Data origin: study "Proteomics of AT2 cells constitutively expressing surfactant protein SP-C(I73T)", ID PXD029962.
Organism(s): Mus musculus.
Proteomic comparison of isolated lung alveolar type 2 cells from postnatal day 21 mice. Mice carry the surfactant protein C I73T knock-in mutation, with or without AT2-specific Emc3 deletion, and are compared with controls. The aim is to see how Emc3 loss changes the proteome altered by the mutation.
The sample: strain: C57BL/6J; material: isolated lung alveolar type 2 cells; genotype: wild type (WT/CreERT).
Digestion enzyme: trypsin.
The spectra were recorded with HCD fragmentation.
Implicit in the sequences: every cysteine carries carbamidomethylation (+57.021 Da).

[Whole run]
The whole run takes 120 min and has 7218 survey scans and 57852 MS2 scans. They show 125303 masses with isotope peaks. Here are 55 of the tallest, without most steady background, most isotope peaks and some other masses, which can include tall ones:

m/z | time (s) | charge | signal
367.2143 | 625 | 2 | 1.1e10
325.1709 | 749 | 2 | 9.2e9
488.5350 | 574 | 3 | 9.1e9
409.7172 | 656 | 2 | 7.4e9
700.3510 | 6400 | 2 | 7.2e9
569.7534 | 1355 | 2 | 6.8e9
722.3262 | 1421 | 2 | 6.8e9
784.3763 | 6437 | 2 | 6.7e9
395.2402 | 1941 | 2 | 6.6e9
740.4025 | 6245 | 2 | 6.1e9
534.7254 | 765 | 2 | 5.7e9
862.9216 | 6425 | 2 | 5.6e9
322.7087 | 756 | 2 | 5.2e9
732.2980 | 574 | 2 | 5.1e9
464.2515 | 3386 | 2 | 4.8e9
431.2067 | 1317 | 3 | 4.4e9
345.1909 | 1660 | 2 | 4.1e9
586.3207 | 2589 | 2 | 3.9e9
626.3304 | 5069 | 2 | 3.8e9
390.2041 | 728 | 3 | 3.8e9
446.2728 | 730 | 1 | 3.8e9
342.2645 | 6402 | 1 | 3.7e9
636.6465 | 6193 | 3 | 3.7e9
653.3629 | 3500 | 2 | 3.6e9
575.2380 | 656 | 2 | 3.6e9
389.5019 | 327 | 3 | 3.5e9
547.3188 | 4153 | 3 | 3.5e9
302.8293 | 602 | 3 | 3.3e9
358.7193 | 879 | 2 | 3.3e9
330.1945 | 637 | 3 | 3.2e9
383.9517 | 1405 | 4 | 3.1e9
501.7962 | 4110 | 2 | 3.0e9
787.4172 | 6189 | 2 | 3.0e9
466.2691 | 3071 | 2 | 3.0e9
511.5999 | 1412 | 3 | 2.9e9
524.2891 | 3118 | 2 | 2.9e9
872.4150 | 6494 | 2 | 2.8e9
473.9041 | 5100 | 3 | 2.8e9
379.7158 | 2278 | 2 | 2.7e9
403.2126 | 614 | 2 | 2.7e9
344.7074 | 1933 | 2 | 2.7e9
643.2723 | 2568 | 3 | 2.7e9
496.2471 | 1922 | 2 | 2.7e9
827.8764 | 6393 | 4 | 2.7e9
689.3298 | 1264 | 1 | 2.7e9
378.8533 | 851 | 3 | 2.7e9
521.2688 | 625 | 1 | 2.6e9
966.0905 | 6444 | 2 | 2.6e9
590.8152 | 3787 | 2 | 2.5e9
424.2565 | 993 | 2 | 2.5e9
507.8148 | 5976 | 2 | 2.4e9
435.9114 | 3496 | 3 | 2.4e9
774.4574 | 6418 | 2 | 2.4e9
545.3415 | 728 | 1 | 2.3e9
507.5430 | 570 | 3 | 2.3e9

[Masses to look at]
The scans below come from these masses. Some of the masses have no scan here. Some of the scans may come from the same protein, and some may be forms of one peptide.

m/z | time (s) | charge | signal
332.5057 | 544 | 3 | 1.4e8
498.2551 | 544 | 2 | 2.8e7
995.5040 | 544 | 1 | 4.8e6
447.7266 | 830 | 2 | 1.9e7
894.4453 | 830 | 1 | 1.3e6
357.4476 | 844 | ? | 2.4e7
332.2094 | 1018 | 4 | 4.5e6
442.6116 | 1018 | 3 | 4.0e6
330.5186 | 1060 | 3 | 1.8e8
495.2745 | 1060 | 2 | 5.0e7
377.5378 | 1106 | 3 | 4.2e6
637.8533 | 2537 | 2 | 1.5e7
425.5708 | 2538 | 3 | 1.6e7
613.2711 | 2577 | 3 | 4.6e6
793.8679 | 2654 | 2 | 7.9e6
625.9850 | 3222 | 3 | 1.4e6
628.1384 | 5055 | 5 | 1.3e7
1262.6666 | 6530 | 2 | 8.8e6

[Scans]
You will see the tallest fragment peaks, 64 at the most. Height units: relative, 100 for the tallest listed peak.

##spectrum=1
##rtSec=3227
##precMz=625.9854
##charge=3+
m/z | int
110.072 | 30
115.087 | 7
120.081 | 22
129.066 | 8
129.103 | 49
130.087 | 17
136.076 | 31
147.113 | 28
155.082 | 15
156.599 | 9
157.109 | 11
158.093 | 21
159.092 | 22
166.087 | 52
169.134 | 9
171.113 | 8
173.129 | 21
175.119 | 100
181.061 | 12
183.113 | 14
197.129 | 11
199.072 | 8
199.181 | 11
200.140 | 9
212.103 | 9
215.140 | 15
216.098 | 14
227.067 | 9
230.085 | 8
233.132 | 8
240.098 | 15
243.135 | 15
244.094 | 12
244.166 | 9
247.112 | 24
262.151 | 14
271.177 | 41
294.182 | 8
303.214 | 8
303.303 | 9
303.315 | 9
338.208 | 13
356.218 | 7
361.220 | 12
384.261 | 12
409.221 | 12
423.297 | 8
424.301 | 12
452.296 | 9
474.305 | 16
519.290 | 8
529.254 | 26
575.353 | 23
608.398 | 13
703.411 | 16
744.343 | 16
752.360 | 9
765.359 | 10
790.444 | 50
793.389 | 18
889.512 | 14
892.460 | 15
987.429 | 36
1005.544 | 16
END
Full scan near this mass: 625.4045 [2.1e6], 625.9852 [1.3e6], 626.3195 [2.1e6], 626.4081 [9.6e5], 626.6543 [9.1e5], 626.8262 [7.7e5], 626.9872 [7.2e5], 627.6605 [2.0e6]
First choice: GRWESQQDVSQTLVSR (confidence 99%)
Protein: Kinesin family member 13B (Kif13b, A0A286YCV9)
Peak assignments:
* 175.119 = y1
* 262.151 = y2
* 361.220 = y3
* 474.305 = y4
* 575.353 = y5
* 703.411 = y6
* 790.444 = y7
* 889.512 = y8
* 529.254 = b4
* 744.343 = b6
* 987.429 = b8
* 157.109 = y1-H2O
* 158.093 = y1-NH3
* 159.092 = immonium W

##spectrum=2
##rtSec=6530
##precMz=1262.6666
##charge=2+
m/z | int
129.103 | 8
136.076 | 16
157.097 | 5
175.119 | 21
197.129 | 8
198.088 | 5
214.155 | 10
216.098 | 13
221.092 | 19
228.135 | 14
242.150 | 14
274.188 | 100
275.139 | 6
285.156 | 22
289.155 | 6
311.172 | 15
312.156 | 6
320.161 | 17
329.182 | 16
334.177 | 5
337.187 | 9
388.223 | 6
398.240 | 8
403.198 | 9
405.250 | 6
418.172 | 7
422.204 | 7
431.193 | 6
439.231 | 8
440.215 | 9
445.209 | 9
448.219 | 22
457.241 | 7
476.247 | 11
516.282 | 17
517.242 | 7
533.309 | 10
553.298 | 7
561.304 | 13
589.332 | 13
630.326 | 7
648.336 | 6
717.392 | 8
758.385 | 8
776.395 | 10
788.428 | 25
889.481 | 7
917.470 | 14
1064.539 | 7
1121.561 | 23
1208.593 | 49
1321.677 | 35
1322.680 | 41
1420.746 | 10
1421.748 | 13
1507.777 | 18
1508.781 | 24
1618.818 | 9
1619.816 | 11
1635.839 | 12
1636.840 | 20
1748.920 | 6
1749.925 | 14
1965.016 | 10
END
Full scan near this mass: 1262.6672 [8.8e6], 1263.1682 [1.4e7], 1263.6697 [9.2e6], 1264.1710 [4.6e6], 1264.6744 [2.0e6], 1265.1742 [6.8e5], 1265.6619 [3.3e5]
First choice: YGVQLSQIQSVISGFEAQLSDVR (confidence 90%)
Protein: Keratin, type I cytoskeletal 19 (Krt19, P19001) (or a close relative)
Peak assignments:
* 175.119 = y1
* 274.188 = y2
* 476.247 = y4
* 589.332 = y5
* 717.392 = y6
* 788.428 = y7
* 917.470 = y8
* 1064.539 = y9
* 1121.561 = y10
* 1208.593 = y11
* 1321.677 = y12
* 1420.746 = y13
* 1507.777 = y14
* 1635.839 = y15
* 1748.920 = y16
* 221.092 = b2
* 320.161 = b3
* 448.219 = b4
* 561.304 = b5
* 648.336 = b6
* 776.395 = b7
* 889.481 = b8
* 1618.818 = y15-NH3
* 431.193 = b4-NH3
* 630.326 = b6-H2O
* 758.385 = b7-H2O
* 533.309 = a5
* 129.103 = int(GV-CO)
* 157.097 = int(GV)
* 198.088 = int(SQ-H2O)
* 214.155 = int(QL-CO)
* 216.098 = int(SQ)
* 228.135 = int(VQ)
* 242.150 = int(QL)
* 285.156 = int(GVQ)
* 311.172 = int(QLS-H2O)
* 329.182 = int(QLS)
* 398.240 = int(GVQL)
* 457.241 = int(QLSQ)
* 136.076 = immonium Y
* 1322.680 = y12 isotope
* 1421.748 = y13 isotope
* 1508.781 = y14 isotope
* 1619.816 = y15-NH3 isotope
* 1636.840 = y15 isotope

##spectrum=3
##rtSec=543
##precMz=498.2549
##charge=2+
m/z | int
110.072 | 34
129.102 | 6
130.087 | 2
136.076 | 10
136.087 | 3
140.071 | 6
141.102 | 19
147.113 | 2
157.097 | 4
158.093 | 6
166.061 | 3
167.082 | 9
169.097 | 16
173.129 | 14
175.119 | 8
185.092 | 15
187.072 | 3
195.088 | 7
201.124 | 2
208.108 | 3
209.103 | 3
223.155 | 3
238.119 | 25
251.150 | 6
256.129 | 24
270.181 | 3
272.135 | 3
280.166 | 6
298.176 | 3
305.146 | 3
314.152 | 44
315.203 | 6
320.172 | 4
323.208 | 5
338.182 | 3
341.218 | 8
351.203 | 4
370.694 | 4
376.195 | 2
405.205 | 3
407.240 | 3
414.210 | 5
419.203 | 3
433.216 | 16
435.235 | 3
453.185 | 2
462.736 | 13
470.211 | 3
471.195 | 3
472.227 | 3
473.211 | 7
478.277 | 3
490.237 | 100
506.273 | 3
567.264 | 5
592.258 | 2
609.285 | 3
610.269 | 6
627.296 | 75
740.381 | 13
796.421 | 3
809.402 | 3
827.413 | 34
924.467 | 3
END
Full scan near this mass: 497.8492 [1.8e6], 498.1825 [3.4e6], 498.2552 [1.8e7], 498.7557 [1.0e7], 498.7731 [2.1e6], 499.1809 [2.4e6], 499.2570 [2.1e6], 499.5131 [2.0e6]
First choice: APSIHGGSGGR (confidence 99%)
Protein: Keratin, type I cytoskeletal 19 (Krt19, P19001) (or a close relative)
Peak assignments:
* 175.119 = y1
* 376.195 = y4
* 433.216 = y5
* 490.237 = y6
* 627.296 = y7
* 314.152 = y7^2+
* 740.381 = y8
* 370.694 = y8^2+
* 827.413 = y9
* 414.210 = y9^2+
* 924.467 = y10
* 462.736 = y10^2+
* 169.097 = b2
* 256.129 = b3
* 506.273 = b5
* 158.093 = y1-NH3
* 272.135 = y3-NH3
* 208.108 = y5-H2O^2+
* 472.227 = y6-H2O
* 473.211 = y6-NH3
* 609.285 = y7-H2O
* 610.269 = y7-NH3
* 305.146 = y7-H2O^2+
* 809.402 = y9-H2O
* 405.205 = y9-H2O^2+
* 238.119 = b3-H2O
* 351.203 = b4-H2O
* 141.102 = a2
* 478.277 = a5
* 157.097 = int(PS-CO)
* 167.082 = int(PS-H2O)
* 173.129 = int(SI-CO)
* 185.092 = int(PS)
* 195.088 = int(HG)
* 201.124 = int(SI)
* 223.155 = int(IH-CO)
* 251.150 = int(IH)
* 280.166 = int(PSI-H2O)
* 298.176 = int(PSI)
* 320.172 = int(SIH-H2O)
* 338.182 = int(SIH)
* 435.235 = int(PSIH)
* 110.072 = immonium H

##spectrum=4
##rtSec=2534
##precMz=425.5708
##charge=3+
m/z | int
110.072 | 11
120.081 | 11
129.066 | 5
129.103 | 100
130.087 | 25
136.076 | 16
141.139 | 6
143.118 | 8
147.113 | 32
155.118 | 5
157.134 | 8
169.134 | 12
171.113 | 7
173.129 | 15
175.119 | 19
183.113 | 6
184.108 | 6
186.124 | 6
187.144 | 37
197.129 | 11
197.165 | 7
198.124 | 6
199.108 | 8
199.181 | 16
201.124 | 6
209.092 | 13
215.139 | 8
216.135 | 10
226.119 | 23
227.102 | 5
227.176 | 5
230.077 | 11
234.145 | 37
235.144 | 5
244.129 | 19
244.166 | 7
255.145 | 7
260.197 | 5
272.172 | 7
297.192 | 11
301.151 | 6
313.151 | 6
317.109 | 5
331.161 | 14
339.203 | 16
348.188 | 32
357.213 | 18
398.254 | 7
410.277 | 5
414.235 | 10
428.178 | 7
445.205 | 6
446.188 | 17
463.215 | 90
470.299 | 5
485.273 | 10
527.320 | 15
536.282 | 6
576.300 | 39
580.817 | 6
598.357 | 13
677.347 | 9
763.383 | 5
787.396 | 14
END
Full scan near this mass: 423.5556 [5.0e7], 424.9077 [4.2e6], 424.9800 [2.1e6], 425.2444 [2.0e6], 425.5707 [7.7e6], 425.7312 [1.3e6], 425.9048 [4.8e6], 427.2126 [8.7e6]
First choice: DKILGATIDNSK (confidence 99%)
Protein: Keratin, type I cytoskeletal 19 (Krt19, P19001) (or a close relative)
Peak assignments:
* 147.113 = y1
* 234.145 = y2
* 348.188 = y3
* 463.215 = y4
* 576.300 = y5
* 677.347 = y6
* 244.129 = b2
* 357.213 = b3
* 470.299 = b4
* 527.320 = b5
* 598.357 = b6
* 129.103 = y1-H2O
* 130.087 = y1-NH3
* 331.161 = y3-NH3
* 445.205 = y4-H2O
* 446.188 = y4-NH3
* 787.396 = y8-H2O
* 226.119 = b2-H2O
* 227.102 = b2-NH3
* 339.203 = b3-H2O
* 216.135 = a2
* 129.066 = int(GA)
* 143.118 = int(LG-CO)
* 171.113 = int(LG)
* 187.144 = int(TI-CO)
* 197.129 = int(TI-H2O)
* 199.181 = int(IL-CO)
* 215.139 = int(TI)
* 227.176 = int(IL)
* 230.077 = int(DN)
* 317.109 = int(DNS)

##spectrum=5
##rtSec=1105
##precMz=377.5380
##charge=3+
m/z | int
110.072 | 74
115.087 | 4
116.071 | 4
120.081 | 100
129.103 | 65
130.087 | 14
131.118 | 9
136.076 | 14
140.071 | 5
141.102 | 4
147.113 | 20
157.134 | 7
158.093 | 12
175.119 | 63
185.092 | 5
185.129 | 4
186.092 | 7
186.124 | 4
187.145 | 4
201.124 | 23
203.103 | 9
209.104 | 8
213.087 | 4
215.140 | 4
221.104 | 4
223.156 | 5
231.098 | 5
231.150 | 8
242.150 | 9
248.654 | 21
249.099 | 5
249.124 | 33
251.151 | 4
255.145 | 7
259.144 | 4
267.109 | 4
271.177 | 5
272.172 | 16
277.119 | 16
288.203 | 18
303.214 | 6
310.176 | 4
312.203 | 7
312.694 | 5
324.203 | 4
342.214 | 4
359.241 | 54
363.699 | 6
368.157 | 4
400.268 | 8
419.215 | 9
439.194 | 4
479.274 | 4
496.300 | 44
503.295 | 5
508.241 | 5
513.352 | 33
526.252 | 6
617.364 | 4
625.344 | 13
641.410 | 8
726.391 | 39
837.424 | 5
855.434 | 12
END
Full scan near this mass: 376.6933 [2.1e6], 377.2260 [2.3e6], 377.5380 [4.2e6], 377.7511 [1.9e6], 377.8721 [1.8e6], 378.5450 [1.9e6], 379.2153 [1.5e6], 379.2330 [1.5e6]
First choice: KFETEHALR (confidence 99%)
Protein: Keratin, type I cytoskeletal 19 (Krt19, P19001) (or a close relative)
Peak assignments:
* 175.119 = y1
* 288.203 = y2
* 359.241 = y3
* 496.300 = y4
* 248.654 = y4^2+
* 625.344 = y5
* 726.391 = y6
* 363.699 = y6^2+
* 855.434 = y7
* 158.093 = y1-NH3
* 271.177 = y2-NH3
* 342.214 = y3-NH3
* 479.274 = y4-NH3
* 837.424 = y7-H2O
* 419.215 = y7-H2O^2+
* 259.144 = b2-NH3
* 157.134 = int(AL-CO)
* 185.129 = int(AL)
* 203.103 = int(ET-CO)
* 209.104 = int(HA)
* 213.087 = int(ET-H2O)
* 231.098 = int(ET)
* 249.099 = int(EH-H2O)
* 249.124 = int(FE-CO)
* 267.109 = int(EH)
* 277.119 = int(FE)
* 368.157 = int(TEH)
* 439.194 = int(TEHA)
* 110.072 = immonium H
* 120.081 = immonium F

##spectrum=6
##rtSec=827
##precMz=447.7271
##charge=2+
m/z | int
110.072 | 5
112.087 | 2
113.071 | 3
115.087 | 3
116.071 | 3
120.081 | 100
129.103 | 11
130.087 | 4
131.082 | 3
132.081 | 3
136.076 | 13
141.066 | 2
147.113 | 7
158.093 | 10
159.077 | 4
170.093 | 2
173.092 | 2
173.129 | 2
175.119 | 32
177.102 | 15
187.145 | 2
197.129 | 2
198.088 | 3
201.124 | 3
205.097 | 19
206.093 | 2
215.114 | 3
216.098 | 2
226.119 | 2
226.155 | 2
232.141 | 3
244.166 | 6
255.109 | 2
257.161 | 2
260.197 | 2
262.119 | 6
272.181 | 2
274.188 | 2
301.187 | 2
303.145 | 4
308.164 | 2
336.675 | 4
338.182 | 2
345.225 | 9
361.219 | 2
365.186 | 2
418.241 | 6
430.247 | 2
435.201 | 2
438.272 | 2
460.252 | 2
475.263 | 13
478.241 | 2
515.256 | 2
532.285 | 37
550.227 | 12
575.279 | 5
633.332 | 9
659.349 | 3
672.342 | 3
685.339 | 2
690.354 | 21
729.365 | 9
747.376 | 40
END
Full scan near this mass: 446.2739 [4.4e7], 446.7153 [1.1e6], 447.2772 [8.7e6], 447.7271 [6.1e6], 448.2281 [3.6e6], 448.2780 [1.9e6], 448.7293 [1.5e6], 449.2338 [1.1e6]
First choice: FGGTGGGSVR (confidence 99%)
Protein: Keratin, type I cytoskeletal 19 (Krt19, P19001) (or a close relative)
Peak assignments:
* 175.119 = y1
* 274.188 = y2
* 361.219 = y3
* 418.241 = y4
* 475.263 = y5
* 532.285 = y6
* 633.332 = y7
* 690.354 = y8
* 747.376 = y9
* 205.097 = b2
* 262.119 = b3
* 158.093 = y1-NH3
* 257.161 = y2-NH3
* 515.256 = y6-NH3
* 308.164 = y7-H2O^2+
* 672.342 = y8-H2O
* 336.675 = y8-H2O^2+
* 729.365 = y9-H2O
* 365.186 = y9-H2O^2+
* 177.102 = a2
* 131.082 = int(GT-CO)
* 141.066 = int(GT-H2O)
* 159.077 = int(GT)
* 198.088 = int(GGT-H2O)
* 216.098 = int(GGT)
* 112.087 = immonium R-NH3
* 120.081 = immonium F

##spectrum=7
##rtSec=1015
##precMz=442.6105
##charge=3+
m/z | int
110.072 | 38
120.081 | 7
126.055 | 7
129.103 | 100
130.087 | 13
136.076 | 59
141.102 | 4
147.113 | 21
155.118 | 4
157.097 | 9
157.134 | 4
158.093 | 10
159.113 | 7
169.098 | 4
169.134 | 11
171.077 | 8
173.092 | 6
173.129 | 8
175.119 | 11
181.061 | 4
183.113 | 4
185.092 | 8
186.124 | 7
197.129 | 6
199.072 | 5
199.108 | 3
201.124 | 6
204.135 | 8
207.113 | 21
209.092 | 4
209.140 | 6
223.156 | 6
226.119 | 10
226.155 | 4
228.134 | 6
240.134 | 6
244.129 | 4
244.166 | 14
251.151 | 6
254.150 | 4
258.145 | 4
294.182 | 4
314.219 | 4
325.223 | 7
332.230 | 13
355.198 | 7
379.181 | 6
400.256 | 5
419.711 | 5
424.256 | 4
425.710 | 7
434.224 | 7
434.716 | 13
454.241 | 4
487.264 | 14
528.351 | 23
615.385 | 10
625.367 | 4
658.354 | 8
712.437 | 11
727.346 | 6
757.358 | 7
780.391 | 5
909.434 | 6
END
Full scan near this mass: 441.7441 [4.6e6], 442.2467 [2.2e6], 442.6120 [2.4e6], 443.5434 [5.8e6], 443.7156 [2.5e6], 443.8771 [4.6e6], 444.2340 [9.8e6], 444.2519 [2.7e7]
First choice: LKATVTPSPVKGK (confidence 99%)
Protein: Nuclear ubiquitous casein and cyclin-dependent kinase substrate 1 (Nucks1, Q80XU3)
Peak assignments:
* 147.113 = y1
* 204.135 = y2
* 332.230 = y3
* 528.351 = y5
* 615.385 = y6
* 712.437 = y7
* 129.103 = y1-H2O
* 130.087 = y1-NH3
* 186.124 = y2-H2O
* 314.219 = y3-H2O

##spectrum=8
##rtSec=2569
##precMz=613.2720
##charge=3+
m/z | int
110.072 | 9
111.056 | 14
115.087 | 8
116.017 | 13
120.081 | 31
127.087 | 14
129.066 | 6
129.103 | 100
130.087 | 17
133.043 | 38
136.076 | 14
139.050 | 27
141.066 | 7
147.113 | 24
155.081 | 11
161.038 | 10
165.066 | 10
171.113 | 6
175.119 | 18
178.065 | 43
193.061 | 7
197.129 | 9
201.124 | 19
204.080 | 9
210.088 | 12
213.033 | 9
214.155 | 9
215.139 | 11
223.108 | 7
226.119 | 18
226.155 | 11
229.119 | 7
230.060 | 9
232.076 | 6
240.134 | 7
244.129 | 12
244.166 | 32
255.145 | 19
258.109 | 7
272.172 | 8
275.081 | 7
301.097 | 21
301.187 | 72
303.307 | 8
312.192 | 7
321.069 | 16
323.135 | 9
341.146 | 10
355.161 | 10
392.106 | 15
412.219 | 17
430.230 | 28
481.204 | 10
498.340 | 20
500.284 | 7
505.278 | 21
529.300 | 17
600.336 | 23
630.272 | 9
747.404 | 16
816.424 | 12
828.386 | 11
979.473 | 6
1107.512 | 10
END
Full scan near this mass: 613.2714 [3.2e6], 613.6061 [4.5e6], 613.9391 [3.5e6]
First choice: unknown

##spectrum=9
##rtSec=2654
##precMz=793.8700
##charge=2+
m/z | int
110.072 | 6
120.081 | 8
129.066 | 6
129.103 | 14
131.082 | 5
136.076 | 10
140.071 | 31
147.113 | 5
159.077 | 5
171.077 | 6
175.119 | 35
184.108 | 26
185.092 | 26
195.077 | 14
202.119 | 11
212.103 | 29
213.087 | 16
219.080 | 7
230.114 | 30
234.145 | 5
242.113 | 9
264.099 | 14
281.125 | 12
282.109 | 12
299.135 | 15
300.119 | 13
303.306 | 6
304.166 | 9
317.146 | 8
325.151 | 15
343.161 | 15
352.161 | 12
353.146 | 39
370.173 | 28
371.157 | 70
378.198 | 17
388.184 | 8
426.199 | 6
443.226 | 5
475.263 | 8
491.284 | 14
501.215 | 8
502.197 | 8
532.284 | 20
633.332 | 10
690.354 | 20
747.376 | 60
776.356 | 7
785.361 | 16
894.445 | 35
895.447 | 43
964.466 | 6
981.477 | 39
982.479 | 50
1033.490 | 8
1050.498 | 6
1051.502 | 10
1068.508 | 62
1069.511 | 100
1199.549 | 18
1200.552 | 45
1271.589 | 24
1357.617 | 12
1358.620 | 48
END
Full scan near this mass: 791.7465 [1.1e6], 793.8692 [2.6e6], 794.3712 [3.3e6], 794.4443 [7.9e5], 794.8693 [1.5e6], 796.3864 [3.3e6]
Compared with scan 6, this peptide measures about 692.29 Da heavier. Recurring here: that scan's y1, y5, y6, y7, y8 and y9.
First choice: QTSAMSSFGGTGGGSVR (confidence 99%)
Protein: Keratin, type I cytoskeletal 19 (Krt19, P19001) (or a close relative)
Peak assignments:
* 175.119 = y1
* 475.263 = y5
* 532.284 = y6
* 633.332 = y7
* 690.354 = y8
* 747.376 = y9
* 894.445 = y10
* 981.477 = y11
* 1068.508 = y12
* 1199.549 = y13
* 1357.617 = y15
* 230.114 = b2
* 317.146 = b3
* 388.184 = b4
* 1050.498 = y12-H2O
* 212.103 = b2-H2O
* 213.087 = b2-NH3
* 299.135 = b3-H2O
* 300.119 = b3-NH3
* 370.173 = b4-H2O
* 371.157 = b4-NH3
* 501.215 = b5-H2O
* 502.197 = b5-NH3
* 202.119 = a2
* 131.082 = int(SA-CO)
* 159.077 = int(SA)
* 219.080 = int(MS)
* 120.081 = immonium F

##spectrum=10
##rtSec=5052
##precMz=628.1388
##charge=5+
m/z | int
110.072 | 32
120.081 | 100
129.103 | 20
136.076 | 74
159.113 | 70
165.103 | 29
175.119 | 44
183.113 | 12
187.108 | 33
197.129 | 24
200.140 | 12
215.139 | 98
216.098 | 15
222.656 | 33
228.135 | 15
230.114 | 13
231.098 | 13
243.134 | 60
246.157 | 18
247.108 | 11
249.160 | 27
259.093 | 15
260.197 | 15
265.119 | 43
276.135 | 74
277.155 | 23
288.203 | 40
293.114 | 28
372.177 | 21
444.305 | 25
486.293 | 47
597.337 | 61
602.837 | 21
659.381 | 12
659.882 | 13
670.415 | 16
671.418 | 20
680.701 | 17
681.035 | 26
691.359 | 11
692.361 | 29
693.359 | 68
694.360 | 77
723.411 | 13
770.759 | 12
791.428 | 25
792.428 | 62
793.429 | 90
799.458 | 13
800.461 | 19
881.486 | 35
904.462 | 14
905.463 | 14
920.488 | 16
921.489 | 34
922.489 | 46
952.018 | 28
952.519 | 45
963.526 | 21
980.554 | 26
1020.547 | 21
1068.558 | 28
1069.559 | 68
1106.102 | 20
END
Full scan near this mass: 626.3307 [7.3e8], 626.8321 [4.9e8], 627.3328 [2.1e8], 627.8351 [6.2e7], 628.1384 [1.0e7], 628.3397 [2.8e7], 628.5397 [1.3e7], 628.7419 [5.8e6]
First choice: IEELNTQVAVHSEQIQISKTEVTDLRR (confidence 90%)
Protein: Keratin, type I cytoskeletal 19 (Krt19, P19001) (or a close relative)
Peak assignments:
* 175.119 = y1
* 444.305 = y3
* 222.656 = y3^2+
* 602.837 = y10^2+
* 659.381 = y11^2+
* 723.411 = y12^2+
* 952.018 = y16^2+
* 1020.547 = y17^2+
* 680.701 = y17^3+
* 243.134 = b2
* 372.177 = b3
* 215.139 = a2
* 110.072 = immonium H
* 659.882 = y11^2+ isotope
* 681.035 = y17^3+ isotope
* 952.519 = y16^2+ isotope

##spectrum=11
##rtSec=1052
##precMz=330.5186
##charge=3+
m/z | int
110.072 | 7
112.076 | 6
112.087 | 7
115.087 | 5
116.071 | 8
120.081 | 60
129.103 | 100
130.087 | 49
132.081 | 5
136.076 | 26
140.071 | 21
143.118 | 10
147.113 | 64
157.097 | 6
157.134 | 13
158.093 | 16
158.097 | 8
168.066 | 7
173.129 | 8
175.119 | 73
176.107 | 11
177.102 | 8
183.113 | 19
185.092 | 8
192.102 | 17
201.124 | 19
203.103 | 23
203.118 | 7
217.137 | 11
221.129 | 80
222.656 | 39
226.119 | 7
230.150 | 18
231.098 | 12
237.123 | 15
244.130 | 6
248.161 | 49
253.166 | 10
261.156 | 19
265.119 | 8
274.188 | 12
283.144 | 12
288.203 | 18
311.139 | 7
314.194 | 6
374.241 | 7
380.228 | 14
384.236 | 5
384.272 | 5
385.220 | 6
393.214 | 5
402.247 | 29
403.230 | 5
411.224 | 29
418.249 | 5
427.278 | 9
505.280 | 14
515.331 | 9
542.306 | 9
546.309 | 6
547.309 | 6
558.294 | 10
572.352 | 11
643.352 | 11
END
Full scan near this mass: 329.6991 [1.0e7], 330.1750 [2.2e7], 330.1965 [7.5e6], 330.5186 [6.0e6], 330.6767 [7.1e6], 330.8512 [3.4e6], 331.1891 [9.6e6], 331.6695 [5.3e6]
First choice: TEVTDLRR (confidence 90%)
Protein: Keratin, type I cytoskeletal 19 (Krt19, P19001) (or a close relative)
Peak assignments:
* 175.119 = y1
* 222.656 = y3^2+
* 380.228 = y6^2+
* 231.098 = b2
* 158.093 = y1-NH3
* 314.194 = y2-NH3
* 427.278 = y3-NH3
* 542.306 = y4-NH3
* 643.352 = y5-NH3
* 203.103 = a2
* 112.087 = immonium R-NH3

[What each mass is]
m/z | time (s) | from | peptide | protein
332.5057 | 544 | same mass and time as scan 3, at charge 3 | APSIHGGSGGR | Krt19 (or a close relative)
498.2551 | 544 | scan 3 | APSIHGGSGGR | Krt19 (or a close relative)
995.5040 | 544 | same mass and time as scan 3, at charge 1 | APSIHGGSGGR | Krt19 (or a close relative)
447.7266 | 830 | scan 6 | FGGTGGGSVR | Krt19 (or a close relative)
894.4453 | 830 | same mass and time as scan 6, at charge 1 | FGGTGGGSVR | Krt19 (or a close relative)
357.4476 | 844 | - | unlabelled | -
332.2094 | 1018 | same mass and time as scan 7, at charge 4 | LKATVTPSPVKGK | Nucks1
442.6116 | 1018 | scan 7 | LKATVTPSPVKGK | Nucks1
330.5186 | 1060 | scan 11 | TEVTDLRR | Krt19 (or a close relative)
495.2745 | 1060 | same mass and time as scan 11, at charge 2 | TEVTDLRR | Krt19 (or a close relative)
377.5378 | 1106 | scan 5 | KFETEHALR | Krt19 (or a close relative)
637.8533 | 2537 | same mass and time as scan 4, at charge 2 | DKILGATIDNSK | Krt19 (or a close relative)
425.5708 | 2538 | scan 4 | DKILGATIDNSK | Krt19 (or a close relative)
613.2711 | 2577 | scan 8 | unlabelled | -
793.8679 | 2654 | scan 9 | QTSAMSSFGGTGGGSVR | Krt19 (or a close relative)
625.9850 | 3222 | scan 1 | GRWESQQDVSQTLVSR | Kif13b
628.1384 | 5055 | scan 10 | IEELNTQVAVHSEQIQISKTEVTDLRR | Krt19 (or a close relative)
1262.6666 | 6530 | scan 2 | YGVQLSQIQSVISGFEAQLSDVR | Krt19 (or a close relative)

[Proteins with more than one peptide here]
- Scans 2, 3, 4, 5, 6, 9, 10 and 11: 8 peptides of Keratin, type I cytoskeletal 19 (Krt19, P19001). These scans cover residues 8-24, 33-43, 142-153, 171-179, 278-304 and 334-356 of its 403 residues.